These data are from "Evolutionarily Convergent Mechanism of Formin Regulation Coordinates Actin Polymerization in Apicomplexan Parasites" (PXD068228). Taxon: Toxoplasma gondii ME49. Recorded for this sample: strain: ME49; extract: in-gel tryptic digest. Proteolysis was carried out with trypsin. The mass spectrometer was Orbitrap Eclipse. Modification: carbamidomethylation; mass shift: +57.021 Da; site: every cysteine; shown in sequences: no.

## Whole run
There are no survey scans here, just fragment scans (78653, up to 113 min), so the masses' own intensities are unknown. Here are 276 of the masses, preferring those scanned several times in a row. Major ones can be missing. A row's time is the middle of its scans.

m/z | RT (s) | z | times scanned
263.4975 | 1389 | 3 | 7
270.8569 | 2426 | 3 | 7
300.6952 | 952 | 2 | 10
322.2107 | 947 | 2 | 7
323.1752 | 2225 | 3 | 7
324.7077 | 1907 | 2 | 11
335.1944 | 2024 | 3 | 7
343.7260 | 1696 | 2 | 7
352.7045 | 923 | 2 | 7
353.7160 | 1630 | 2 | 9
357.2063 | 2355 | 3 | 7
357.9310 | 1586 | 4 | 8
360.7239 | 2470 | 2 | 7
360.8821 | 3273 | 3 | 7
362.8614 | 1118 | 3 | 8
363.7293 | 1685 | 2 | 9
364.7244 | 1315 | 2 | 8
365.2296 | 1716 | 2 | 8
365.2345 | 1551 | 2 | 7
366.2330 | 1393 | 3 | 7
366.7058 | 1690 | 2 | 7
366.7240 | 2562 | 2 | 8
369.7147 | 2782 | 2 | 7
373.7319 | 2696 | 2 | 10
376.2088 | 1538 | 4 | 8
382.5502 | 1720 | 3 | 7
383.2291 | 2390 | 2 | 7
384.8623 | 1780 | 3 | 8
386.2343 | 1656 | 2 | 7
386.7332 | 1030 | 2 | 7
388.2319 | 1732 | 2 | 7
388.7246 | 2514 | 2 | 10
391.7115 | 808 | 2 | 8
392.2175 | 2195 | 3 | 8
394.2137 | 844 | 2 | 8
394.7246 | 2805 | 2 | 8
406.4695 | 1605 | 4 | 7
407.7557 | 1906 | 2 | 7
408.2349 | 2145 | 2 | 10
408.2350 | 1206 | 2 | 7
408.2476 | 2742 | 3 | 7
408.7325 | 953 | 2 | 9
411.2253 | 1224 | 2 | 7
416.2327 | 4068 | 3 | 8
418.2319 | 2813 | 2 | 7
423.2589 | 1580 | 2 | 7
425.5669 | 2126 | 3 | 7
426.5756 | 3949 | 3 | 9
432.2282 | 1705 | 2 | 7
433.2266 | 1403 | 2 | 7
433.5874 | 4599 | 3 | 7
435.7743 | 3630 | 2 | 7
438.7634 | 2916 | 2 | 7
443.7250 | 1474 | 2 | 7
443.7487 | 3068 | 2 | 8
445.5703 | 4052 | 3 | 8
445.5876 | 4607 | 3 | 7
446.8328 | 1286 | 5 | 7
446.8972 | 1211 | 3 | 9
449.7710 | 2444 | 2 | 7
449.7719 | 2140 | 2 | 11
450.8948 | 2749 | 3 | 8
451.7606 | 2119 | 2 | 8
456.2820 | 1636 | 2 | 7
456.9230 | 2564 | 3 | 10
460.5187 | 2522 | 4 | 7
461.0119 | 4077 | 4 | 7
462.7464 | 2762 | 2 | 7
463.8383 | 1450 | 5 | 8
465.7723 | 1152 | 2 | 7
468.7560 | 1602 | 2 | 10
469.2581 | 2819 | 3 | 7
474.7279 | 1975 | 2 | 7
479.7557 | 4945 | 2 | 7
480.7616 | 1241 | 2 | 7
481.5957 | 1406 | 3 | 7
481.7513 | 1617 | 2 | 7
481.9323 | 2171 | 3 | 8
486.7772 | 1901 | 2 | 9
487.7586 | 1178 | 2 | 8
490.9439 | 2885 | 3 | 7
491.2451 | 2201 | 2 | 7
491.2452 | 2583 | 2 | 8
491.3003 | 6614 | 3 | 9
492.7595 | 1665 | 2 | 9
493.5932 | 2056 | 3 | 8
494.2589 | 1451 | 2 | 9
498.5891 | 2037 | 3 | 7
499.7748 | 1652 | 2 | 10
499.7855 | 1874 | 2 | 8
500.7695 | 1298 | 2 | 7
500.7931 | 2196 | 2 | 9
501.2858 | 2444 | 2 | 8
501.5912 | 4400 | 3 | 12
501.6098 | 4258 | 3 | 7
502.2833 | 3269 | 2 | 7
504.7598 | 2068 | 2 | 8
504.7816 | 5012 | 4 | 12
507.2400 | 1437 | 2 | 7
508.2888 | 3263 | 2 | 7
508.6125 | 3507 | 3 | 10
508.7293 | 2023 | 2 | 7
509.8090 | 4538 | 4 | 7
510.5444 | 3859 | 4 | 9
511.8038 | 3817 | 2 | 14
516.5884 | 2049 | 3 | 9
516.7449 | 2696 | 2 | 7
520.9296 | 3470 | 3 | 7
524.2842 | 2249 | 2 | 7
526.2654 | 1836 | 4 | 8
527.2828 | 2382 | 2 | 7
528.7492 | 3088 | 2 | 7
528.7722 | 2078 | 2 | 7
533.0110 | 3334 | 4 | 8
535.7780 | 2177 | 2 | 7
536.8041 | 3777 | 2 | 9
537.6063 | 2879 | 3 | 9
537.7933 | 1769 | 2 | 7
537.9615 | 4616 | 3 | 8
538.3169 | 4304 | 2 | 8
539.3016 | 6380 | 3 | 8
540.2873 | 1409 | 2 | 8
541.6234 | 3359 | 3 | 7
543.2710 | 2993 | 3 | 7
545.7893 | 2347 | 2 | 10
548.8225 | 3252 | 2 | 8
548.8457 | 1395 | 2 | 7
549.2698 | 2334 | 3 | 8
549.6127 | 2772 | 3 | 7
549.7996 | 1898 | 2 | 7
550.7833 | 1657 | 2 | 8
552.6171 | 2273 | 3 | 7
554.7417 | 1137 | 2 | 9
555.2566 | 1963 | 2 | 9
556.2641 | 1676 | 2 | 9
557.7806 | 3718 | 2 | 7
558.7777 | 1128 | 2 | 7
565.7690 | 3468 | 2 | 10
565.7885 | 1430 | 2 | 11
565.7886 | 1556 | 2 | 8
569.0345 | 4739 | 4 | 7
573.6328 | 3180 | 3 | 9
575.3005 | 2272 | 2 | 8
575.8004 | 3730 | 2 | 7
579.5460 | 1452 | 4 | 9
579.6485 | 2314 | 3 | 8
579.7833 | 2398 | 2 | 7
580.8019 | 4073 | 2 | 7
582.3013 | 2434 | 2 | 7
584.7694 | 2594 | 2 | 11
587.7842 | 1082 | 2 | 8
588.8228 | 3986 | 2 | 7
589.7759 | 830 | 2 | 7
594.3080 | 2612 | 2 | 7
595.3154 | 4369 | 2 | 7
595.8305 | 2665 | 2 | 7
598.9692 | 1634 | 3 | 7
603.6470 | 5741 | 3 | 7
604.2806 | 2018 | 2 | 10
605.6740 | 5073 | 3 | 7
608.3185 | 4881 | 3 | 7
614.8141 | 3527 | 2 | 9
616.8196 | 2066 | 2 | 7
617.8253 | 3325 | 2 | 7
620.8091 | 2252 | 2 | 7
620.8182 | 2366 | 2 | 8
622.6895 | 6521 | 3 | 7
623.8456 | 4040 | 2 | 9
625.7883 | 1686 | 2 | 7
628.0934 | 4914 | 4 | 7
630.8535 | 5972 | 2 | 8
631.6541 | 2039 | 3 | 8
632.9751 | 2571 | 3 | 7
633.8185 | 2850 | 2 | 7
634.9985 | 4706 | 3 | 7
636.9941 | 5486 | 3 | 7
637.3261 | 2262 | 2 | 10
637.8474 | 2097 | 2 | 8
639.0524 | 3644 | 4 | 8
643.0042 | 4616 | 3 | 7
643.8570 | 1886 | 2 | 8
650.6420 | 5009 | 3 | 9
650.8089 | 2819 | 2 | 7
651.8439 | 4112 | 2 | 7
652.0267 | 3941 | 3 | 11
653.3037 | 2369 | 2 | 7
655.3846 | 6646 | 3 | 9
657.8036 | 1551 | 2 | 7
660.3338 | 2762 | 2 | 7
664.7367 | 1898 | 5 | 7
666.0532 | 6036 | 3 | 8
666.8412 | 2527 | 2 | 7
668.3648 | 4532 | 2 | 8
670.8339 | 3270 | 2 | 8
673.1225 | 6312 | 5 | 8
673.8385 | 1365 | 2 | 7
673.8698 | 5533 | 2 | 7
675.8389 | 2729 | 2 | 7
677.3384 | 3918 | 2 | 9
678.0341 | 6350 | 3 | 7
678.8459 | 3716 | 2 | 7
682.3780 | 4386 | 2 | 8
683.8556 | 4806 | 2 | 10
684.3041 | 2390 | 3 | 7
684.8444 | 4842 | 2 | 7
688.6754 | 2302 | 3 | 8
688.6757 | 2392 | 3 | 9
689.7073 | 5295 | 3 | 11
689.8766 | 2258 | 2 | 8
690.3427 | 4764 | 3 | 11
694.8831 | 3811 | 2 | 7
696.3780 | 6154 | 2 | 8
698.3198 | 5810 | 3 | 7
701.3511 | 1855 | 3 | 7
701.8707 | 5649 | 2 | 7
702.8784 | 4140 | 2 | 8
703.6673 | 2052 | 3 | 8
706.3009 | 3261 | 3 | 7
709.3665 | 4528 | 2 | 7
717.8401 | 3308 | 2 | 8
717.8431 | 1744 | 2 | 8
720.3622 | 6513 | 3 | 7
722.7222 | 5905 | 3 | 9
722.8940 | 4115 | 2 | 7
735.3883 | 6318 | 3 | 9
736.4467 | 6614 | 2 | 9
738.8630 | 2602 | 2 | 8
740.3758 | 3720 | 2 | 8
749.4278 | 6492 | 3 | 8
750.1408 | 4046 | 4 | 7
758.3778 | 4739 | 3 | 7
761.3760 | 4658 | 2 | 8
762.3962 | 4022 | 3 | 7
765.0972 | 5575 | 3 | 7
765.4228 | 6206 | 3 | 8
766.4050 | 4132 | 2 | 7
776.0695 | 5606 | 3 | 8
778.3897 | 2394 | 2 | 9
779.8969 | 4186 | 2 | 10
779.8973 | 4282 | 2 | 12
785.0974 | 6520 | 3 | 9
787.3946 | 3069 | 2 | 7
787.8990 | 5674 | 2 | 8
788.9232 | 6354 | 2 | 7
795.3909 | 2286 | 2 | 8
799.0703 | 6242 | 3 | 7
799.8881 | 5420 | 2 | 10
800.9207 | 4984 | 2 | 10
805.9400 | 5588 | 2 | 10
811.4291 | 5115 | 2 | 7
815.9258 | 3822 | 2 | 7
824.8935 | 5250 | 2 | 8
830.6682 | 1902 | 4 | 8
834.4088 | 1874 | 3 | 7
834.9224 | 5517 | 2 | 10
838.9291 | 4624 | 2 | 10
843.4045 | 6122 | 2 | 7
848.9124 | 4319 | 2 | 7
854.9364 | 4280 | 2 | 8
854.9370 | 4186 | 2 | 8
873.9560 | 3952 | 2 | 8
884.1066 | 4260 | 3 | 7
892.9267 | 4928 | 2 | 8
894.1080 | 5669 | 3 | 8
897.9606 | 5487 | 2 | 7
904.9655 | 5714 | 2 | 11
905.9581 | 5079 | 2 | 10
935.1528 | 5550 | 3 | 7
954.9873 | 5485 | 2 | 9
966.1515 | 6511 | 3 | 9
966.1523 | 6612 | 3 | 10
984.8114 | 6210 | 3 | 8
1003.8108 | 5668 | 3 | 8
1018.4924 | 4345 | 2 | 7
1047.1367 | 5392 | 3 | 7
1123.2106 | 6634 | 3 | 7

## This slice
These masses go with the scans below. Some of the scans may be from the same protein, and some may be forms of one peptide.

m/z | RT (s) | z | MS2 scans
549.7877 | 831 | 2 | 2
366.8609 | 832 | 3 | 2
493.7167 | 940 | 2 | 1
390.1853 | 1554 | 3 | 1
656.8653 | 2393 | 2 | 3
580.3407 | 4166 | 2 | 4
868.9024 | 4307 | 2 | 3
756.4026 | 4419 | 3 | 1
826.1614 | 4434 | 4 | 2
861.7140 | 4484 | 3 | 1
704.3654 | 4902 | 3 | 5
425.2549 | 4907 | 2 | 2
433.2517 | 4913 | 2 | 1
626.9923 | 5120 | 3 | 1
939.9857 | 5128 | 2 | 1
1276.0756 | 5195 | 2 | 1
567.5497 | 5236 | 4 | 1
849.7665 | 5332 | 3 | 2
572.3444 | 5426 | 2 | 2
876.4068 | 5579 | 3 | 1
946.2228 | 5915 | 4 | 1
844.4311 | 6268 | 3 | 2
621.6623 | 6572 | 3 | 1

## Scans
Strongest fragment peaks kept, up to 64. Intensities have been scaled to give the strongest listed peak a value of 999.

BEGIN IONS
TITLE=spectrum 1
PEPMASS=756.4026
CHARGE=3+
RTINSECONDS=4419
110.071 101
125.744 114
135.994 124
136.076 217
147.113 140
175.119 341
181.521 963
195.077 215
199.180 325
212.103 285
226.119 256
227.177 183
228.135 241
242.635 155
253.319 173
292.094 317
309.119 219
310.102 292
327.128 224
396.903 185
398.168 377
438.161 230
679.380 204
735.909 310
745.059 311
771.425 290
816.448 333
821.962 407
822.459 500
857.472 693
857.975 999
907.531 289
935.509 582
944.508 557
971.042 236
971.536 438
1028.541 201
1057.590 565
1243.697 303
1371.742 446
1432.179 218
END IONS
Sequences that fit:
  NPDAGVATAVQSVIQHQTFKR 99%
Protein: Anonymous antigen-1, putative (TGME49_312630, S8ERI9)
Peak labels: [(175.12, "y1"), (679.38, "y5"), (816.45, "y6"), (944.51, "y7"), (1057.59, "y8"), (1243.70, "y10"), (1371.74, "y11"), (735.91, "y12++"), (771.43, "y13++"), (821.96, "y14++"), (857.47, "y15++"), (935.51, "y17++"), (971.04, "y18++"), (1028.54, "y19++"), (212.10, "b2"), (327.13, "b3"), (398.17, "b4"), (195.08, "b2-NH3"), (309.12, "b3-H2O"), (310.10, "b3-NH3"), (438.16, "b5-NH3"), (228.14, "internal VQ"), (110.07, "immonium H"), (822.46, "y14++ 13C"), (857.98, "y15++ 13C"), (971.54, "y18++ 13C")]

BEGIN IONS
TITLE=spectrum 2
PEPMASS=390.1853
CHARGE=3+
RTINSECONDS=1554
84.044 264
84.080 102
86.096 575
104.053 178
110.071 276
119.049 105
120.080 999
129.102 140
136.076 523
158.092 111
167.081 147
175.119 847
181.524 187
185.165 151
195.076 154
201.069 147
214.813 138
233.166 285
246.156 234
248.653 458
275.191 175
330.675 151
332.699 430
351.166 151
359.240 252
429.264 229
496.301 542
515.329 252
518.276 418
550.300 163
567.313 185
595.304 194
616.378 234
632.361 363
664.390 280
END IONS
Sequences that fit:
  EEMDPAHIAR 99%
Protein: Anonymous antigen-1, putative (TGME49_312630, S8ERI9)
Peak labels: [(175.12, "y1"), (246.16, "y2"), (359.24, "y3"), (496.30, "y4"), (248.65, "y4++"), (664.39, "y6"), (332.70, "y6++"), (158.09, "y1-NH3"), (84.04, "immonium E-H2O"), (86.10, "immonium L/I"), (104.05, "immonium M"), (110.07, "immonium H")]

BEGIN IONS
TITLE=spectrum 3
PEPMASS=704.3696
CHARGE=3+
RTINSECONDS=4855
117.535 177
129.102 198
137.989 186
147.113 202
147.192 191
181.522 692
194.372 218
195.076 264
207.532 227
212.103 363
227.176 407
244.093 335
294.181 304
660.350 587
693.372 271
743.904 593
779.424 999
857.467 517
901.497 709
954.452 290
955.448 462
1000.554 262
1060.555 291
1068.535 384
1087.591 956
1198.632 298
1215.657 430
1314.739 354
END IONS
Compared with scan 1, this peptide measures about 156.10 Da lighter. Shared peaks include that scan's b2. Moved by the same mass, divided by the ion's charge: that scan's y6 to 660.35 (y5 here), y8 to 901.50 (y7 here), y10 to 1087.59 (y9 here), y11 to 1215.66 (y10 here), y13++ to 693.37 (y12++ here).
Sequences that fit:
  NPDAGVATAVQSVIQHQTFK 99%
Protein: Anonymous antigen-1, putative (TGME49_312630, S8ERI9)
Peak labels: [(147.11, "y1"), (294.18, "y2"), (660.35, "y5"), (901.50, "y7"), (1000.55, "y8"), (1087.59, "y9"), (1215.66, "y10"), (693.37, "y12++"), (743.90, "y13++"), (779.42, "y14++"), (857.47, "y16++"), (212.10, "b2"), (129.10, "y1-H2O"), (1198.63, "y10-NH3"), (195.08, "b2-NH3"), (244.09, "internal DAG")]

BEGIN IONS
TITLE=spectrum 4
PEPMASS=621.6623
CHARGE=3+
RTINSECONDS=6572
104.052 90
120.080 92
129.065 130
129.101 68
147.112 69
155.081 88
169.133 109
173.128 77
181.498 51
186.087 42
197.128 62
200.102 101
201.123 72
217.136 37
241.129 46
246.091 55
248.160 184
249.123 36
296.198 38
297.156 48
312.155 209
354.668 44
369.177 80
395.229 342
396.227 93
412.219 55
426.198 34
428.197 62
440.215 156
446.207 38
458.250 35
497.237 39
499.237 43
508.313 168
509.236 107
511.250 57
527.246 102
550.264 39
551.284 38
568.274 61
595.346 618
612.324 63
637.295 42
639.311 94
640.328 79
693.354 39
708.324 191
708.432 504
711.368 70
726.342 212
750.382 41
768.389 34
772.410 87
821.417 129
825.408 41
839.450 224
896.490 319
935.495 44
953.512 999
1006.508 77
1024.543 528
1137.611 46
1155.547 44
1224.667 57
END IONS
Sequences that fit:
  AGAPVDGASLAGGMLSIFTK 99%
Protein: Anonymous antigen-1, putative (TGME49_312630, S8ERI9)
Peak labels: [(147.11, "y1"), (248.16, "y2"), (395.23, "y3"), (508.31, "y4"), (595.35, "y5"), (708.43, "y6"), (896.49, "y8"), (953.51, "y9"), (1024.54, "y10"), (1224.67, "y12"), (129.07, "b2"), (200.10, "b3"), (297.16, "b4"), (396.23, "b5"), (511.25, "b6"), (568.27, "b7"), (639.31, "b8"), (726.34, "b9"), (1155.55, "b14"), (129.10, "y1-H2O"), (935.50, "y9-H2O"), (550.26, "b7-H2O"), (708.32, "b9-H2O"), (821.42, "b10-H2O"), (169.13, "internal PV-CO"), (173.13, "internal SL-CO"), (186.09, "internal AGG"), (197.13, "internal PV"), (201.12, "internal SL"), (246.09, "internal GGM"), (249.12, "internal FT"), (312.16, "internal PVD"), (369.18, "internal PVDG"), (440.22, "internal PVDGA"), (527.25, "internal PVDGAS"), (104.05, "immonium M"), (120.08, "immonium F")]

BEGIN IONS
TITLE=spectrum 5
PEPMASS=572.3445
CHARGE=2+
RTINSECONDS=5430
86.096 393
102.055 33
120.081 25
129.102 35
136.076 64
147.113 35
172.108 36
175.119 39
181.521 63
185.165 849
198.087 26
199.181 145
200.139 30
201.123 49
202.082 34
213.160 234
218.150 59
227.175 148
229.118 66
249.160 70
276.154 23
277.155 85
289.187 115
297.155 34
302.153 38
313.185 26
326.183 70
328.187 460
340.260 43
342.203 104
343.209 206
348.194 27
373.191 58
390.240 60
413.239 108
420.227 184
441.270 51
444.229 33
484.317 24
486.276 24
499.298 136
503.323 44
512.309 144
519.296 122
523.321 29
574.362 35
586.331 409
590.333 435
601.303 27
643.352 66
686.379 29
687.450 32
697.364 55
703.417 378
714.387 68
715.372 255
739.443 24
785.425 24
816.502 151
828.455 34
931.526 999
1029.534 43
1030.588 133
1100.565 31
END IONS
Sequences that fit:
  LVDLIAVMAAK 99%
Protein: Glyceraldehyde-3-phosphate dehydrogenase GAPDH2 (GAPDH2, A0A125YM60)
Peak labels: [(147.11, "y1"), (218.15, "y2"), (289.19, "y3"), (420.23, "y4"), (519.30, "y5"), (590.33, "y6"), (703.42, "y7"), (816.50, "y8"), (931.53, "y9"), (1030.59, "y10"), (213.16, "b2"), (328.19, "b3"), (441.27, "b4"), (129.10, "y1-H2O"), (200.14, "y2-H2O"), (201.12, "y2-NH3"), (185.17, "a2"), (199.18, "internal LI-CO"), (227.18, "internal LI"), (229.12, "internal DL"), (302.15, "internal AVM"), (342.20, "internal DLI"), (373.19, "internal AVMA"), (413.24, "internal DLIA"), (86.10, "immonium L/I")]

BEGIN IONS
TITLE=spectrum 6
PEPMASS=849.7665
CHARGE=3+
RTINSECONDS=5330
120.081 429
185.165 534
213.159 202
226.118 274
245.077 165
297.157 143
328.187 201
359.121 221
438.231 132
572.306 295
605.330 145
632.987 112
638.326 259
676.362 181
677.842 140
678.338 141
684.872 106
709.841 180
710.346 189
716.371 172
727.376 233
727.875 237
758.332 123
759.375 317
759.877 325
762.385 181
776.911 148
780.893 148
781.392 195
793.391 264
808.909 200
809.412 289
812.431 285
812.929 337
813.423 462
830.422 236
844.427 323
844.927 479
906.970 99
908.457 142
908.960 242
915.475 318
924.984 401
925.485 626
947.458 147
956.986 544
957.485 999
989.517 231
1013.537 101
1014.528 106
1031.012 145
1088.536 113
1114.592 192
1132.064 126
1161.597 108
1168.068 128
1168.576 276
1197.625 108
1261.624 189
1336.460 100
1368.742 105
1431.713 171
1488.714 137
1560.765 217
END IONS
Sequences that fit:
  VIDENFGLVEGLM[+15.9949]TTVHAATGTQK 99%
Protein: Glyceraldehyde-3-phosphate dehydrogenase GAPDH2 (GAPDH2, A0A125YM60)
Peak labels: [(605.33, "y6"), (676.36, "y7"), (813.42, "y8"), (1013.54, "y10"), (1114.59, "y11"), (1261.62, "y12"), (1431.71, "y14"), (716.37, "y14++"), (1560.77, "y15"), (780.89, "y15++"), (830.42, "y16++"), (915.48, "y18++"), (1168.07, "y22++"), (213.16, "b2"), (328.19, "b3"), (1197.63, "y12-CH4SO"), (906.97, "y18-NH3++"), (758.33, "b7-NH3"), (185.17, "a2"), (359.12, "internal DEN"), (120.08, "immonium F"), (781.39, "y15++ 13C"), (1168.58, "y22++ 13C")]

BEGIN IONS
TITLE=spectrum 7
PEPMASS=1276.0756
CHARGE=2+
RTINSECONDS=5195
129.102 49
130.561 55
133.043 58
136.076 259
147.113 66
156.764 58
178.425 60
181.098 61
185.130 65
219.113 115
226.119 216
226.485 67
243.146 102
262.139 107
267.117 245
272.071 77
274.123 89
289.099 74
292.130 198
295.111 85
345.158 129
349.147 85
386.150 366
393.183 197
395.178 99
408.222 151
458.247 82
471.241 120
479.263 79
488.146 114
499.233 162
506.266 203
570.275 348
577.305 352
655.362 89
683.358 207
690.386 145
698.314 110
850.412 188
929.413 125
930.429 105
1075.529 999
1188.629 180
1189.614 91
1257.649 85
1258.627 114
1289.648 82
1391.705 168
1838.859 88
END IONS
Sequences that fit:
  YMAGYQCTDATTLPQCIALMDK 99%
Protein: Anonymous antigen-1, putative (TGME49_312630, S8ERI9)
Peak labels: [(147.11, "y1"), (262.14, "y2"), (393.18, "y3"), (506.27, "y4"), (577.31, "y5"), (690.39, "y6"), (850.41, "y7"), (1075.53, "y9"), (1188.63, "y10"), (1289.65, "y11"), (295.11, "b2"), (129.10, "y1-H2O"), (267.12, "a2"), (185.13, "internal IA"), (226.12, "internal PQ"), (274.12, "internal CI"), (289.10, "internal QC"), (292.13, "internal YQ"), (345.16, "internal CIA"), (386.15, "internal PQC"), (499.23, "internal LPQC"), (570.28, "internal PQCIA"), (683.36, "internal PQCIAL"), (133.04, "immonium C(cam)"), (136.08, "immonium Y")]

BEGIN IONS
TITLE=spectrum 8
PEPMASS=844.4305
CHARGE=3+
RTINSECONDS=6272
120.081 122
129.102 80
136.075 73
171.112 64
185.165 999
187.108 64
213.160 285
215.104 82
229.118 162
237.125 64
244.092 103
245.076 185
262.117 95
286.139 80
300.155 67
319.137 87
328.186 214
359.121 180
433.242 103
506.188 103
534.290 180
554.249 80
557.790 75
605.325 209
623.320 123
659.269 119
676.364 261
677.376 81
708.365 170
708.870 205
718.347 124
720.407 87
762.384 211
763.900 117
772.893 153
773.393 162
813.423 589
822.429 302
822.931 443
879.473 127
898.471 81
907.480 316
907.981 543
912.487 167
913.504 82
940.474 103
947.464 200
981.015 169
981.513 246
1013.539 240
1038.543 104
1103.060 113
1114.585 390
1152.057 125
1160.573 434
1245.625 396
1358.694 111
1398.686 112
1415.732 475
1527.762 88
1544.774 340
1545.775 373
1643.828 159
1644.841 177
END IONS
Relative to scan 6, the neutral mass is about 16.01 Da lighter. Shared peaks include that scan's b2, b3, y6, y7, y8, y10 and y11. Moved by the same mass, divided by the ion's charge: that scan's y12 to 1245.63, y14 to 1415.73, y14++ to 708.37, y15 to 1544.77, y15++ to 772.89.
Sequences that fit:
  VIDENFGLVEGLMTTVHAATGTQK 99%
Protein: Glyceraldehyde-3-phosphate dehydrogenase GAPDH2 (GAPDH2, A0A125YM60)
Peak labels: [(433.24, "y4"), (534.29, "y5"), (605.33, "y6"), (676.36, "y7"), (813.42, "y8"), (912.49, "y9"), (1013.54, "y10"), (1114.59, "y11"), (557.79, "y11++"), (1245.63, "y12"), (623.32, "y12++"), (1358.69, "y13"), (1415.73, "y14"), (708.37, "y14++"), (1544.77, "y15"), (772.89, "y15++"), (1643.83, "y16"), (822.43, "y16++"), (907.48, "y18++"), (981.02, "y19++"), (213.16, "b2"), (328.19, "b3"), (718.35, "b6"), (129.10, "y1-H2O"), (1527.76, "y15-NH3"), (898.47, "y18-H2O++"), (554.25, "b5-NH3"), (185.17, "a2"), (171.11, "internal GL"), (229.12, "internal ID"), (244.09, "internal EN"), (245.08, "internal DE"), (262.12, "internal NF"), (286.14, "internal VEG"), (300.16, "internal EGL"), (359.12, "internal DEN"), (506.19, "internal DENF"), (120.08, "immonium F"), (708.87, "y14++ 13C"), (773.39, "y15++ 13C"), (822.93, "y16++ 13C"), (907.98, "y18++ 13C"), (981.51, "y19++ 13C"), (1545.78, "y15 13C"), (1644.84, "y16 13C")]

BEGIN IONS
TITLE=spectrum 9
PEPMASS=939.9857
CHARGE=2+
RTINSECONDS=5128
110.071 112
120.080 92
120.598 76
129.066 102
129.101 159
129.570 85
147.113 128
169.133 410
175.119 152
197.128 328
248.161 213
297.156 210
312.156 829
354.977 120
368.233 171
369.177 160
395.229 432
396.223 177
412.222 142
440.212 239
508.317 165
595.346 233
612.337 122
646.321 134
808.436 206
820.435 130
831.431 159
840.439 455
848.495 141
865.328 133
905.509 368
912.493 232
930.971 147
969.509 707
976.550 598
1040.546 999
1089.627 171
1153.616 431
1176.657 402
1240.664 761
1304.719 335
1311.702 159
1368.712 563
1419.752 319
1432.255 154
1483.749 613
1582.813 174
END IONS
Relative to scan 4, the neutral mass is about 15.99 Da heavier. Shared peaks include scan 4's b2, b4, b5, y1, y2, y3, y4 and y5. Shifted by that mass: scan 4's y8 to 912.49, y9 to 969.51, y10 to 1040.55, y12 to 1240.66.
Sequences that fit:
  AGAPVDGASLAGGM[+15.9949]LSIFTK 99%
Protein: Anonymous antigen-1, putative (TGME49_312630, S8ERI9)
Peak labels: [(147.11, "y1"), (248.16, "y2"), (395.23, "y3"), (508.32, "y4"), (595.35, "y5"), (912.49, "y8"), (969.51, "y9"), (1040.55, "y10"), (1240.66, "y12"), (1311.70, "y13"), (1368.71, "y14"), (1483.75, "y15"), (1582.81, "y16"), (840.44, "y17++"), (129.07, "b2"), (297.16, "b4"), (396.22, "b5"), (129.10, "y1-H2O"), (905.51, "y9-CH4SO"), (976.55, "y10-CH4SO"), (1089.63, "y11-CH4SO"), (1176.66, "y12-CH4SO"), (1304.72, "y14-CH4SO"), (1419.75, "y15-CH4SO"), (808.44, "y17-CH4SO++"), (831.43, "y17-H2O++"), (368.23, "a5"), (930.97, "prec-H2O++"), (169.13, "internal PV-CO"), (197.13, "internal PV"), (312.16, "internal PVD"), (369.18, "internal PVDG"), (440.21, "internal PVDGA"), (120.08, "immonium F")]

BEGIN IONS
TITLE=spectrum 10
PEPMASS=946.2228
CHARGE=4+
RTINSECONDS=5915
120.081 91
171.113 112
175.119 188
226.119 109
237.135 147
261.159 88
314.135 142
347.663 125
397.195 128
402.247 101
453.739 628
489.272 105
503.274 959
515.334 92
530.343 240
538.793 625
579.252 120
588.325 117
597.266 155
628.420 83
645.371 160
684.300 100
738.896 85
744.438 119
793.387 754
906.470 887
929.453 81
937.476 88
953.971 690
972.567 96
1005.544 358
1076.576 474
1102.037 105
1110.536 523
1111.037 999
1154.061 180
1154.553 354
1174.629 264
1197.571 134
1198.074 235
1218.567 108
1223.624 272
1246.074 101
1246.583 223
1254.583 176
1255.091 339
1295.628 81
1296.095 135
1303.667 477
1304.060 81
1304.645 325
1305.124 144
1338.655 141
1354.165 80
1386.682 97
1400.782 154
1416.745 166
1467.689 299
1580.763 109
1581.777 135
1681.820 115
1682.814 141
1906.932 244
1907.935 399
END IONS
Sequences that fit:
  VHSEGSPVIVAVVNSSPTDPQTIEDSMNFVDNLKR 99%
Protein: Anonymous antigen-1, putative (TGME49_312630, S8ERI9)
Peak labels: [(175.12, "y1"), (530.34, "y4"), (645.37, "y5"), (744.44, "y6"), (1223.62, "y10"), (1338.66, "y11"), (1467.69, "y12"), (1580.76, "y13"), (1681.82, "y14"), (1906.93, "y16"), (953.97, "y16++"), (1110.54, "y19++"), (1154.06, "y20++"), (1197.57, "y21++"), (1254.58, "y22++"), (237.14, "b2"), (597.27, "b6"), (347.66, "b7++"), (793.39, "b8"), (397.20, "b8++"), (906.47, "b9"), (453.74, "b9++"), (1005.54, "b10"), (503.27, "b10++"), (1076.58, "b11"), (538.79, "b11++"), (588.33, "b12++"), (1102.04, "y19-NH3++"), (1246.07, "y22-NH3++"), (1295.63, "y23-NH3++"), (579.25, "b6-H2O"), (171.11, "internal VA"), (226.12, "internal PQ"), (314.14, "internal PTD"), (120.08, "immonium F"), (1111.04, "y19++ 13C"), (1154.55, "y20++ 13C"), (1198.07, "y21++ 13C"), (1246.58, "y22-NH3++ 13C"), (1255.09, "y22++ 13C"), (1581.78, "y13 13C"), (1682.81, "y14 13C"), (1907.94, "y16 13C")]

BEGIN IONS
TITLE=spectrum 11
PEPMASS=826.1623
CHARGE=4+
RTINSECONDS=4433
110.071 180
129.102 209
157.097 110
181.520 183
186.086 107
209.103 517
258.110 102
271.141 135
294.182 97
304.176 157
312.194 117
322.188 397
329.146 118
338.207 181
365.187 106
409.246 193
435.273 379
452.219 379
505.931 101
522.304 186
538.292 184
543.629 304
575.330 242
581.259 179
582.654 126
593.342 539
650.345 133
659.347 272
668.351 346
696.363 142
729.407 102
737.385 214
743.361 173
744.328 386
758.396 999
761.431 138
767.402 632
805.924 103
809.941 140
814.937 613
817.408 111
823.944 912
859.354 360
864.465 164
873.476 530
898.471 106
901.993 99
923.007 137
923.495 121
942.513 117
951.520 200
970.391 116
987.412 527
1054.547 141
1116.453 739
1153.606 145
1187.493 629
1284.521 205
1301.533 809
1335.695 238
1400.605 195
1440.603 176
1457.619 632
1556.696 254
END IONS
Sequences that fit:
  HAIISAPAKDETTPTLVVGVNAEQDYESSMK 99%
Protein: Glyceraldehyde-3-phosphate dehydrogenase GAPDH2 (GAPDH2, A0A125YM60)
Peak labels: [(365.19, "y3"), (452.22, "y4"), (581.26, "y5"), (744.33, "y6"), (859.35, "y7"), (987.41, "y8"), (1116.45, "y9"), (1187.49, "y10"), (1301.53, "y11"), (1400.61, "y12"), (1457.62, "y13"), (1556.70, "y14"), (209.10, "b2"), (322.19, "b3"), (435.27, "b4"), (522.30, "b5"), (593.34, "b6"), (761.43, "b8"), (1335.70, "b13"), (668.35, "b13++"), (767.40, "b15++"), (823.94, "b16++"), (873.48, "b17++"), (582.65, "b17+++"), (923.01, "b18++"), (951.52, "b19++"), (729.41, "b22+++"), (129.10, "y1-H2O"), (970.39, "y8-NH3"), (1440.60, "y13-NH3"), (304.18, "b3-H2O"), (575.33, "b6-H2O"), (659.35, "b13-H2O++"), (758.40, "b15-H2O++"), (814.94, "b16-H2O++"), (864.47, "b17-H2O++"), (942.51, "b19-H2O++"), (157.10, "internal VG"), (186.09, "internal NA"), (258.11, "internal EQ"), (271.14, "internal GVN"), (294.18, "internal PTL-H2O"), (312.19, "internal PTL"), (329.15, "internal AEQ"), (110.07, "immonium H")]

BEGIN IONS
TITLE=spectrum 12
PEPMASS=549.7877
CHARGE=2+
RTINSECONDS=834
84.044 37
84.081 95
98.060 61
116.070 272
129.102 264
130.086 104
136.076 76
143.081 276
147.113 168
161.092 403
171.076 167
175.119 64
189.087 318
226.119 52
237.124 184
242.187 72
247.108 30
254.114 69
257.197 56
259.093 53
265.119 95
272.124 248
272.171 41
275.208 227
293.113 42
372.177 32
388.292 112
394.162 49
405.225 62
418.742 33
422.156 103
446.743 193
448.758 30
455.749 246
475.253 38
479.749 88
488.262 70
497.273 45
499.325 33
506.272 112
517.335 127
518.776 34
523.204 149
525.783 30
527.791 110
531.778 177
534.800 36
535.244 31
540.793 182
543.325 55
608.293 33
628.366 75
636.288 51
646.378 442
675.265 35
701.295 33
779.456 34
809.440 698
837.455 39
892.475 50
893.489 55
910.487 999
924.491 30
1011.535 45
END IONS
Sequences that fit:
  STTYEEIKK 99%
Protein: Glyceraldehyde-3-phosphate dehydrogenase GAPDH2 (GAPDH2, A0A125YM60)
Peak labels: [(147.11, "y1"), (275.21, "y2"), (388.29, "y3"), (517.34, "y4"), (646.38, "y5"), (809.44, "y6"), (405.23, "y6++"), (910.49, "y7"), (455.75, "y7++"), (1011.54, "y8"), (506.27, "y8++"), (189.09, "b2"), (129.10, "y1-H2O"), (130.09, "y1-NH3"), (257.20, "y2-H2O"), (499.33, "y4-H2O"), (628.37, "y5-H2O"), (892.48, "y7-H2O"), (446.74, "y7-H2O++"), (171.08, "b2-H2O"), (272.12, "b3-H2O"), (161.09, "a2"), (237.12, "internal TY-CO"), (242.19, "internal IK"), (247.11, "internal TY-H2O"), (259.09, "internal EE"), (265.12, "internal TY"), (293.11, "internal YE"), (372.18, "internal EEI"), (394.16, "internal TYE"), (422.16, "internal YEE"), (523.20, "internal TYEE"), (535.24, "internal YEEI"), (84.04, "immonium E-H2O"), (84.08, "immonium K-NH3"), (136.08, "immonium Y")]

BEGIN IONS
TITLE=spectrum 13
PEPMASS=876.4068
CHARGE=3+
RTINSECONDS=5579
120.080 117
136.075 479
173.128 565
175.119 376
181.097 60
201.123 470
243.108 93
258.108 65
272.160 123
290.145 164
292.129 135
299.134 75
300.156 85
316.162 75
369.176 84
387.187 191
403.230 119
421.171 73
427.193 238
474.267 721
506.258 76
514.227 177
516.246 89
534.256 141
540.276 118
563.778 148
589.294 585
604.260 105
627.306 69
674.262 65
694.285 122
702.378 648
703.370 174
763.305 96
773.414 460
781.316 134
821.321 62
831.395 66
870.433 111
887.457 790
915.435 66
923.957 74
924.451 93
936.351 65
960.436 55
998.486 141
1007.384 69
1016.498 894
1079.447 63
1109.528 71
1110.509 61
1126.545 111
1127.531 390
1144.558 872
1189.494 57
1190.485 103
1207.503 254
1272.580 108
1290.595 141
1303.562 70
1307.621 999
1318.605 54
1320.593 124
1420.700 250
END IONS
Sequences that fit:
  SLADFCSPSNQLYQENALDALDR 99%
Protein: Anonymous antigen-1, putative (TGME49_312630, S8ERI9)
Peak labels: [(175.12, "y1"), (290.15, "y2"), (403.23, "y3"), (474.27, "y4"), (589.29, "y5"), (702.38, "y6"), (773.41, "y7"), (887.46, "y8"), (1016.50, "y9"), (1144.56, "y10"), (1307.62, "y11"), (1420.70, "y12"), (923.96, "y16++"), (201.12, "b2"), (272.16, "b3"), (387.19, "b4"), (534.26, "b5"), (694.29, "b6"), (781.32, "b7"), (1079.45, "b10"), (1207.50, "b11"), (1320.59, "b12"), (870.43, "y8-NH3"), (998.49, "y9-H2O"), (1126.55, "y10-H2O"), (1127.53, "y10-NH3"), (563.78, "y10-H2O++"), (1290.60, "y11-NH3"), (915.44, "y16-NH3++"), (369.18, "b4-H2O"), (516.25, "b5-H2O"), (763.31, "b7-H2O"), (1189.49, "b11-H2O"), (1190.49, "b11-NH3"), (1303.56, "b12-NH3"), (173.13, "a2"), (506.26, "a5"), (243.11, "internal NQ"), (258.11, "internal QE"), (292.13, "internal YQ"), (299.13, "internal PSN"), (300.16, "internal LAD"), (421.17, "internal YQE"), (427.19, "internal PSNQ"), (540.28, "internal PSNQL"), (120.08, "immonium F"), (136.08, "immonium Y"), (924.45, "y16++ 13C")]

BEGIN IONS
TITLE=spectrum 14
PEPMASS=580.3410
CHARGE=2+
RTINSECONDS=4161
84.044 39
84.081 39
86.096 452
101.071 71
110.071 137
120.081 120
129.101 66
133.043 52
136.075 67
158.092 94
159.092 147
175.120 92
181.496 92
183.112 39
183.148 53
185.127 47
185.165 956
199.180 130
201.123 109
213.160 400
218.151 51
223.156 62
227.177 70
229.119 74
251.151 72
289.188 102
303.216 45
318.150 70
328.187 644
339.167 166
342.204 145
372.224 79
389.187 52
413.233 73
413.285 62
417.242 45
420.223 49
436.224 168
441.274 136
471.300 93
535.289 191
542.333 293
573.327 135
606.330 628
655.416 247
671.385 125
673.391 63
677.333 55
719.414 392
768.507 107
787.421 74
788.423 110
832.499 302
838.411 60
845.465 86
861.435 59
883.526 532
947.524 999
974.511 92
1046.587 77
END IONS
Relative to scan 5, the neutral mass is about 15.99 Da heavier. Shared peaks include that scan's b2, b3, b4, y2 and y3. Shifted by that mass: that scan's y4 to 436.22, y5 to 535.29, y6 to 606.33, y7 to 719.41, y8 to 832.50.
Sequences that fit:
  LVDLIAVM[+15.9949]AAK 99%
Protein: Glyceraldehyde-3-phosphate dehydrogenase GAPDH2 (GAPDH2, A0A125YM60)
Peak labels: [(218.15, "y2"), (289.19, "y3"), (436.22, "y4"), (535.29, "y5"), (606.33, "y6"), (719.41, "y7"), (832.50, "y8"), (947.52, "y9"), (1046.59, "y10"), (213.16, "b2"), (328.19, "b3"), (441.27, "b4"), (129.10, "y1-H2O"), (201.12, "y2-NH3"), (372.22, "y4-CH4SO"), (542.33, "y6-CH4SO"), (655.42, "y7-CH4SO"), (883.53, "y9-CH4SO"), (185.17, "a2"), (185.13, "internal IA"), (199.18, "internal LI-CO"), (227.18, "internal LI"), (229.12, "internal DL"), (318.15, "internal AVM[+15.9949]"), (342.20, "internal DLI"), (389.19, "internal AVM[+15.9949]A"), (84.08, "immonium K-NH3"), (86.10, "immonium L/I")]

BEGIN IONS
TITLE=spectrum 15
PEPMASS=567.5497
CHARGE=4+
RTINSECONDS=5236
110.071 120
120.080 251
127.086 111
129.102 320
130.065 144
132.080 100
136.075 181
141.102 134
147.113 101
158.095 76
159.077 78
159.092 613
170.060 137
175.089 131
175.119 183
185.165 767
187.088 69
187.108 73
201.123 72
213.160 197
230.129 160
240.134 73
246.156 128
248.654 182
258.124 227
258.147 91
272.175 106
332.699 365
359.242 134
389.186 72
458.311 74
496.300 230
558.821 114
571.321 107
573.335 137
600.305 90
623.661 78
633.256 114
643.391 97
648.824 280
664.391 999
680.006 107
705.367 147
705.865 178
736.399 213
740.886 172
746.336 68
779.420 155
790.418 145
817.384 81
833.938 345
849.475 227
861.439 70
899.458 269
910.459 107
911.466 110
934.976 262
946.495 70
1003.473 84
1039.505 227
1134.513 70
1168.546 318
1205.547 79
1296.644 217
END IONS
Against scan 2, the neutral mass is about 1098.64 Da heavier. Recurring here: that scan's y1, y2, y3, y4, y4++, y6 and y6++.
Sequences that fit:
  VLWAMSVAIKEEMDPAHIAR 99%
Protein: Anonymous antigen-1, putative (TGME49_312630, S8ERI9)
Peak labels: [(175.12, "y1"), (246.16, "y2"), (359.24, "y3"), (496.30, "y4"), (248.65, "y4++"), (664.39, "y6"), (332.70, "y6++"), (779.42, "y7"), (910.46, "y8"), (1039.51, "y9"), (1168.55, "y10"), (1296.64, "y11"), (648.82, "y11++"), (705.37, "y12++"), (740.89, "y13++"), (790.42, "y14++"), (833.94, "y15++"), (899.46, "y16++"), (934.98, "y17++"), (213.16, "b2"), (158.10, "y1-NH3"), (185.17, "a2"), (187.11, "internal SV"), (230.13, "internal WA-CO"), (240.13, "internal KE-H2O"), (258.12, "internal WA"), (258.15, "internal KE"), (389.19, "internal AMSV"), (110.07, "immonium H"), (159.09, "immonium W"), (705.87, "y12++ 13C"), (911.47, "y8 13C")]

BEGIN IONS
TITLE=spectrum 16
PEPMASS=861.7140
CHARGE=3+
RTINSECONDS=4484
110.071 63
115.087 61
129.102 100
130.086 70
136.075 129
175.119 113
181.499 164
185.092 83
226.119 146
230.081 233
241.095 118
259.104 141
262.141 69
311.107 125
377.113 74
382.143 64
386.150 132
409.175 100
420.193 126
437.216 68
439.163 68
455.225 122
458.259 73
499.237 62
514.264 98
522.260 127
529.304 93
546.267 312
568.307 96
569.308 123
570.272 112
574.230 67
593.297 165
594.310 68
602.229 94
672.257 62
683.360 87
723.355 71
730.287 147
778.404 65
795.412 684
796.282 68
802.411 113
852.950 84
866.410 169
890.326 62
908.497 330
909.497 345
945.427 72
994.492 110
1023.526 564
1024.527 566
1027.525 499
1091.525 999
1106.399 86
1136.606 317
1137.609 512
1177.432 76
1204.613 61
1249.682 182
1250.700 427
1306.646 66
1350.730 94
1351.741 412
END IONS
Sequences that fit:
  YM[+15.9949]AGYQCTDATTLPQCIALM[+15.9949]DK 99%
Protein: Anonymous antigen-1, putative (TGME49_312630, S8ERI9)
Peak labels: [(262.14, "y2"), (409.18, "y3"), (522.26, "y4"), (593.30, "y5"), (866.41, "y7"), (1091.53, "y9"), (546.27, "y9++"), (1204.61, "y10"), (311.11, "b2"), (382.14, "b3"), (439.16, "b4"), (602.23, "b5"), (730.29, "b6"), (890.33, "b7"), (1106.40, "b9"), (1177.43, "b10"), (129.10, "y1-H2O"), (130.09, "y1-NH3"), (458.26, "y4-CH4SO"), (802.41, "y7-CH4SO"), (1027.53, "y9-CH4SO"), (514.26, "y9-CH4SO++"), (574.23, "a5"), (377.11, "internal CTD"), (386.15, "internal PQC"), (499.24, "internal LPQC"), (570.27, "internal PQCIA"), (683.36, "internal PQCIAL"), (136.08, "immonium Y")]

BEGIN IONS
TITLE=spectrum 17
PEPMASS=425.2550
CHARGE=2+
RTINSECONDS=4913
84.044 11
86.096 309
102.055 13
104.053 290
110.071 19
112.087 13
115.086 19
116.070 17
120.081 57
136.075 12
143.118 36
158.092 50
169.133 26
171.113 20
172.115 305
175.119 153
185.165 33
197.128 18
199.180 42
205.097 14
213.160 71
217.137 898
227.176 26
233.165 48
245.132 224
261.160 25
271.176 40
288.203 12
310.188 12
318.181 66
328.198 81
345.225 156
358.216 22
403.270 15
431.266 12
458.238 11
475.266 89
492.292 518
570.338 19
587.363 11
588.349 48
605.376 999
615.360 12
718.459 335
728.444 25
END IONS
Sequences that fit:
  MLLFGLR 99%
Protein: Anonymous antigen-1, putative (TGME49_312630, S8ERI9)
Peak labels: [(175.12, "y1"), (288.20, "y2"), (345.23, "y3"), (492.29, "y4"), (605.38, "y5"), (718.46, "y6"), (245.13, "b2"), (358.22, "b3"), (158.09, "y1-NH3"), (271.18, "y2-NH3"), (328.20, "y3-NH3"), (475.27, "y4-NH3"), (588.35, "y5-NH3"), (217.14, "a2"), (143.12, "internal GL-CO"), (171.11, "internal GL"), (199.18, "internal LL-CO"), (205.10, "internal FG"), (227.18, "internal LL"), (233.17, "internal LF-CO"), (261.16, "internal LF"), (318.18, "internal LFG"), (431.27, "internal LLFG"), (86.10, "immonium L/I"), (104.05, "immonium M"), (112.09, "immonium R-NH3"), (120.08, "immonium F")]

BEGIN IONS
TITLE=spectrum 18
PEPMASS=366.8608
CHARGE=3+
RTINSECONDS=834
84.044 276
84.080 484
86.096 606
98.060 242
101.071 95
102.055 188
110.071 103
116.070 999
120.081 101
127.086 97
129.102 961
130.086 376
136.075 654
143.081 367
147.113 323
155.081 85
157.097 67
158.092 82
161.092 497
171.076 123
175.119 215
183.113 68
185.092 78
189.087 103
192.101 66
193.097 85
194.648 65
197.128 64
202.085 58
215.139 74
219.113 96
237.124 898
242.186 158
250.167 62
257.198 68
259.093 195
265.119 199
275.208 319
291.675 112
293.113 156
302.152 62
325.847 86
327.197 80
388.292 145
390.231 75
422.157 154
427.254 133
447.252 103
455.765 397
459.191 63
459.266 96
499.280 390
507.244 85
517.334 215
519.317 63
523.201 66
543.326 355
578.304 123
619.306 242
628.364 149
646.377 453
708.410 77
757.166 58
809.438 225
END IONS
Same neutral mass as scan 12, at another charge and at about the same time. Recurring here: scan 12's b2, y1, y2, y3, y4, y5 and y6.
Sequences that fit:
  STTYEEIKK 99%
Protein: Glyceraldehyde-3-phosphate dehydrogenase GAPDH2 (GAPDH2, A0A125YM60)
Peak labels: [(147.11, "y1"), (275.21, "y2"), (388.29, "y3"), (194.65, "y3++"), (517.33, "y4"), (646.38, "y5"), (809.44, "y6"), (189.09, "b2"), (129.10, "y1-H2O"), (130.09, "y1-NH3"), (257.20, "y2-H2O"), (250.17, "y4-H2O++"), (628.36, "y5-H2O"), (171.08, "b2-H2O"), (161.09, "a2"), (422.16, "internal YEE"), (523.20, "internal TYEE"), (84.04, "immonium E-H2O"), (84.08, "immonium K-NH3"), (86.10, "immonium L/I"), (102.06, "immonium E"), (136.08, "immonium Y")]

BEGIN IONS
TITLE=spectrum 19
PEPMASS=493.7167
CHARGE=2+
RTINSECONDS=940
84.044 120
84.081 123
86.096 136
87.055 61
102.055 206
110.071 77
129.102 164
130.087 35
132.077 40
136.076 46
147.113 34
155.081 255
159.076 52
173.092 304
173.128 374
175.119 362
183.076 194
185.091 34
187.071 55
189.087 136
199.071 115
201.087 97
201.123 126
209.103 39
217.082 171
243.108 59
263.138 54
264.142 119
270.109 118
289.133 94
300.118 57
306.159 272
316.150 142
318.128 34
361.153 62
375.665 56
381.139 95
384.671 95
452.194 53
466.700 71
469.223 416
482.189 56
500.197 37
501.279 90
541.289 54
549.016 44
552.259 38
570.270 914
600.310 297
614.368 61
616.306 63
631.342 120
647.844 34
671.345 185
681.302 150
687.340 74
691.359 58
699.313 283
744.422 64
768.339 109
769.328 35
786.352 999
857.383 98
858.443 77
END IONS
Sequences that fit:
  EASETYMR 99%
Protein: Glyceraldehyde-3-phosphate dehydrogenase GAPDH2 (GAPDH2, A0A125YM60)
Peak labels: [(175.12, "y1"), (306.16, "y2"), (469.22, "y3"), (570.27, "y4"), (699.31, "y5"), (786.35, "y6"), (857.38, "y7"), (201.09, "b2"), (289.13, "y2-NH3"), (452.19, "y3-NH3"), (552.26, "y4-H2O"), (681.30, "y5-H2O"), (768.34, "y6-H2O"), (384.67, "y6-H2O++"), (183.08, "b2-H2O"), (270.11, "b3-H2O"), (500.20, "b5-H2O"), (102.06, "a1"), (173.09, "a2"), (159.08, "internal AS"), (189.09, "internal SE-CO"), (199.07, "internal SE-H2O"), (217.08, "internal SE"), (300.12, "internal SET-H2O"), (318.13, "internal SET"), (84.04, "immonium E-H2O"), (136.08, "immonium Y")]

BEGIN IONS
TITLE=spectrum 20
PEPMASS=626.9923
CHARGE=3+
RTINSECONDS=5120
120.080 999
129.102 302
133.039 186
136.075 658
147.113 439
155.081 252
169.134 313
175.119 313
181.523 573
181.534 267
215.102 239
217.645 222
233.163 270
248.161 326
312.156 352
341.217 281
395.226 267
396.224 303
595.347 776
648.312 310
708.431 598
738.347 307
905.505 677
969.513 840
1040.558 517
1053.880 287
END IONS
The same neutral mass as scan 9, in a different charge state and at about the same time. Recurring here: scan 9's b5, y1, y2, y3, y5, y9 and y10.
Sequences that fit:
  AGAPVDGASLAGGM[+15.9949]LSIFTK 90%
Protein: Anonymous antigen-1, putative (TGME49_312630, S8ERI9)
Peak labels: [(147.11, "y1"), (248.16, "y2"), (395.23, "y3"), (595.35, "y5"), (708.43, "y6"), (969.51, "y9"), (1040.56, "y10"), (396.22, "b5"), (129.10, "y1-H2O"), (905.51, "y9-CH4SO"), (215.10, "internal VD"), (312.16, "internal PVD"), (120.08, "immonium F")]

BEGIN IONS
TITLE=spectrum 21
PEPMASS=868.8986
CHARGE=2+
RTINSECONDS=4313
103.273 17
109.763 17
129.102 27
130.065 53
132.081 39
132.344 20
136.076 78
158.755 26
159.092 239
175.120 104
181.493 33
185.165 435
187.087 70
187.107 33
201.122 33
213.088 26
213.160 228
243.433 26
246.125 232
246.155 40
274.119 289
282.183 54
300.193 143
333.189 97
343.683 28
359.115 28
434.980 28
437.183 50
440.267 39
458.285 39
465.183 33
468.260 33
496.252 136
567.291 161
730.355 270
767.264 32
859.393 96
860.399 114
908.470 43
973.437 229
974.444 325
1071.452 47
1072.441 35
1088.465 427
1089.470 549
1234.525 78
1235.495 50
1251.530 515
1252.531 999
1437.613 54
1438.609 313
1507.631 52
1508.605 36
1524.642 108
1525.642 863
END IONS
Sequences that fit:
  LVSWYDNEYAYSAR 99%
Protein: Glyceraldehyde-3-phosphate dehydrogenase GAPDH2 (GAPDH2, A0A125YM60)
Peak labels: [(175.12, "y1"), (246.16, "y2"), (333.19, "y3"), (496.25, "y4"), (567.29, "y5"), (730.36, "y6"), (859.39, "y7"), (973.44, "y8"), (1088.47, "y9"), (1251.53, "y10"), (1437.61, "y11"), (1524.64, "y12"), (213.16, "b2"), (300.19, "b3"), (1071.45, "y9-NH3"), (1507.63, "y12-NH3"), (282.18, "b3-H2O"), (468.26, "b4-H2O"), (185.17, "a2"), (187.11, "internal VS"), (246.13, "internal SW-CO"), (274.12, "internal SW"), (437.18, "internal SWY"), (136.08, "immonium Y"), (159.09, "immonium W"), (1089.47, "y9 13C")]

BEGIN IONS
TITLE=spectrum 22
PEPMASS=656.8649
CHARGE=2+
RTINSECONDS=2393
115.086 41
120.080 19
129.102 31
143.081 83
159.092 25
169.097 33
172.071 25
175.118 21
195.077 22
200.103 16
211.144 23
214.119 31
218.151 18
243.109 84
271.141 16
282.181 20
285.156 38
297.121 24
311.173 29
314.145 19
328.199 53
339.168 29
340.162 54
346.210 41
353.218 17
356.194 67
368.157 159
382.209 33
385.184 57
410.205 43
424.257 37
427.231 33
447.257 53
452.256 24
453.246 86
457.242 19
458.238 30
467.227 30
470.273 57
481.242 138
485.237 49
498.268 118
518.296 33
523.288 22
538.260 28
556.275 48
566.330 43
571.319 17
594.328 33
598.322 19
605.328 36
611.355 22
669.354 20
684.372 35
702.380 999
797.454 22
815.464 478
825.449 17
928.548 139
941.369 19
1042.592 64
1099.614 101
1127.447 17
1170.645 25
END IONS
Sequences that fit:
  AAAGNIIPSATGAAK 99%
Protein: Glyceraldehyde-3-phosphate dehydrogenase GAPDH2 (GAPDH2, A0A125YM60)
Peak labels: [(218.15, "y2"), (346.21, "y4"), (447.26, "y5"), (518.30, "y6"), (605.33, "y7"), (702.38, "y8"), (815.46, "y9"), (928.55, "y10"), (1042.59, "y11"), (1099.61, "y12"), (1170.65, "y13"), (143.08, "b2"), (214.12, "b3"), (271.14, "b4"), (385.18, "b5"), (498.27, "b6"), (611.36, "b7"), (129.10, "y1-H2O"), (328.20, "y4-H2O"), (684.37, "y8-H2O"), (797.45, "y9-H2O"), (368.16, "b5-NH3"), (481.24, "b6-NH3"), (594.33, "b7-NH3"), (115.09, "a2"), (470.27, "a6"), (172.07, "internal GN"), (200.10, "internal AAG"), (211.14, "internal IP"), (243.11, "internal AGN"), (285.16, "internal GNI"), (314.15, "internal AAGN"), (356.19, "internal AGNI"), (485.24, "internal PSATGA")]

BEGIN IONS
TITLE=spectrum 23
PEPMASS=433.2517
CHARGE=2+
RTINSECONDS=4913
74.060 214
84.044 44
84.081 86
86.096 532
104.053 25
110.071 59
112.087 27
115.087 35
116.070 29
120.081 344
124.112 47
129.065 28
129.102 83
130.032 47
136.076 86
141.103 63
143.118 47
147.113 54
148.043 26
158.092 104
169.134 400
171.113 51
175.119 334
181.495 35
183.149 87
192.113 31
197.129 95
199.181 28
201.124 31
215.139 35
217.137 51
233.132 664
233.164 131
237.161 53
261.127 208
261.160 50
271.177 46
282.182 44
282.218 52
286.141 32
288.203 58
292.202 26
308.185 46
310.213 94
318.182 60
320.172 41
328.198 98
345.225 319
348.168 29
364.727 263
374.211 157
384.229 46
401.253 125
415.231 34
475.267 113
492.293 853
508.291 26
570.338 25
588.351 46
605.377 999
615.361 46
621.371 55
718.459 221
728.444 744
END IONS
Against scan 17, the neutral mass is about 15.99 Da heavier. Shared peaks include that scan's y1, y2, y3, y4, y5 and y6. Moved by the same mass: scan 17's b2 to 261.13, b3 to 374.21.
Sequences that fit:
  M[+15.9949]LLFGLR 99%
Protein: Anonymous antigen-1, putative (TGME49_312630, S8ERI9)
Peak labels: [(175.12, "y1"), (288.20, "y2"), (345.23, "y3"), (492.29, "y4"), (605.38, "y5"), (718.46, "y6"), (261.13, "b2"), (374.21, "b3"), (158.09, "y1-NH3"), (271.18, "y2-NH3"), (328.20, "y3-NH3"), (475.27, "y4-NH3"), (588.35, "y5-NH3"), (197.13, "b2-CH4SO"), (310.21, "b3-CH4SO"), (233.13, "a2"), (401.25, "prec-CH4SO++"), (143.12, "internal GL-CO"), (171.11, "internal GL"), (233.16, "internal LF-CO"), (261.16, "internal LF"), (318.18, "internal LFG"), (86.10, "immonium L/I"), (104.05, "immonium M"), (112.09, "immonium R-NH3"), (120.08, "immonium F")]

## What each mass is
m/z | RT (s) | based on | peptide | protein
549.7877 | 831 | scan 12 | STTYEEIKK | GAPDH2
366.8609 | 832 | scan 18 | STTYEEIKK | GAPDH2
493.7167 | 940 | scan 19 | EASETYMR | GAPDH2
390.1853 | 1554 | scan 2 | EEMDPAHIAR | Anonymous antigen-1, putative (S8ERI9)
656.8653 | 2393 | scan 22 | AAAGNIIPSATGAAK | GAPDH2
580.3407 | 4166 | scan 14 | LVDLIAVM[+15.9949]AAK | GAPDH2
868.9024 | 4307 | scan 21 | LVSWYDNEYAYSAR | GAPDH2
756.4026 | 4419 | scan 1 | NPDAGVATAVQSVIQHQTFKR | Anonymous antigen-1, putative (S8ERI9)
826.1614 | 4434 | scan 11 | HAIISAPAKDETTPTLVVGVNAEQDYESSMK | GAPDH2
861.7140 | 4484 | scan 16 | YM[+15.9949]AGYQCTDATTLPQCIALM[+15.9949]DK | Anonymous antigen-1, putative (S8ERI9)
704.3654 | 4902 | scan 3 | NPDAGVATAVQSVIQHQTFK | Anonymous antigen-1, putative (S8ERI9)
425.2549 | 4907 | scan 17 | MLLFGLR | Anonymous antigen-1, putative (S8ERI9)
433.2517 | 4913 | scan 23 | M[+15.9949]LLFGLR | Anonymous antigen-1, putative (S8ERI9)
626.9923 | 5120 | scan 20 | AGAPVDGASLAGGM[+15.9949]LSIFTK | Anonymous antigen-1, putative (S8ERI9)
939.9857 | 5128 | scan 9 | AGAPVDGASLAGGM[+15.9949]LSIFTK | Anonymous antigen-1, putative (S8ERI9)
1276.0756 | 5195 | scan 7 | YMAGYQCTDATTLPQCIALMDK | Anonymous antigen-1, putative (S8ERI9)
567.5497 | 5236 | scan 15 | VLWAMSVAIKEEMDPAHIAR | Anonymous antigen-1, putative (S8ERI9)
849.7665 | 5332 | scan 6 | VIDENFGLVEGLM[+15.9949]TTVHAATGTQK | GAPDH2
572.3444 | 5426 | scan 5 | LVDLIAVMAAK | GAPDH2
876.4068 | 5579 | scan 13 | SLADFCSPSNQLYQENALDALDR | Anonymous antigen-1, putative (S8ERI9)
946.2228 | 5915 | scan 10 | VHSEGSPVIVAVVNSSPTDPQTIEDSMNFVDNLKR | Anonymous antigen-1, putative (S8ERI9)
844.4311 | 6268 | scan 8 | VIDENFGLVEGLMTTVHAATGTQK | GAPDH2
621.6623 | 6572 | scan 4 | AGAPVDGASLAGGMLSIFTK | Anonymous antigen-1, putative (S8ERI9)

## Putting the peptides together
- Scans 1, 2, 3, 4, 7, 9, 10, 13, 15, 16, 17, 20 and 23: 9 peptides of Anonymous antigen-1, putative (TGME49_312630, S8ERI9). These scans cover residues 9-59, 85-159 and 223-244 of its 2639 residues.
- Scans 5, 6, 8, 11, 12, 14, 18, 19, 21 and 22: 7 peptides of Glyceraldehyde-3-phosphate dehydrogenase GAPDH2 (GAPDH2, A0A125YM60). These scans cover residues 761-791, 809-832, 847-861, 898-906, 910-917 and 956-980 of its 995 residues.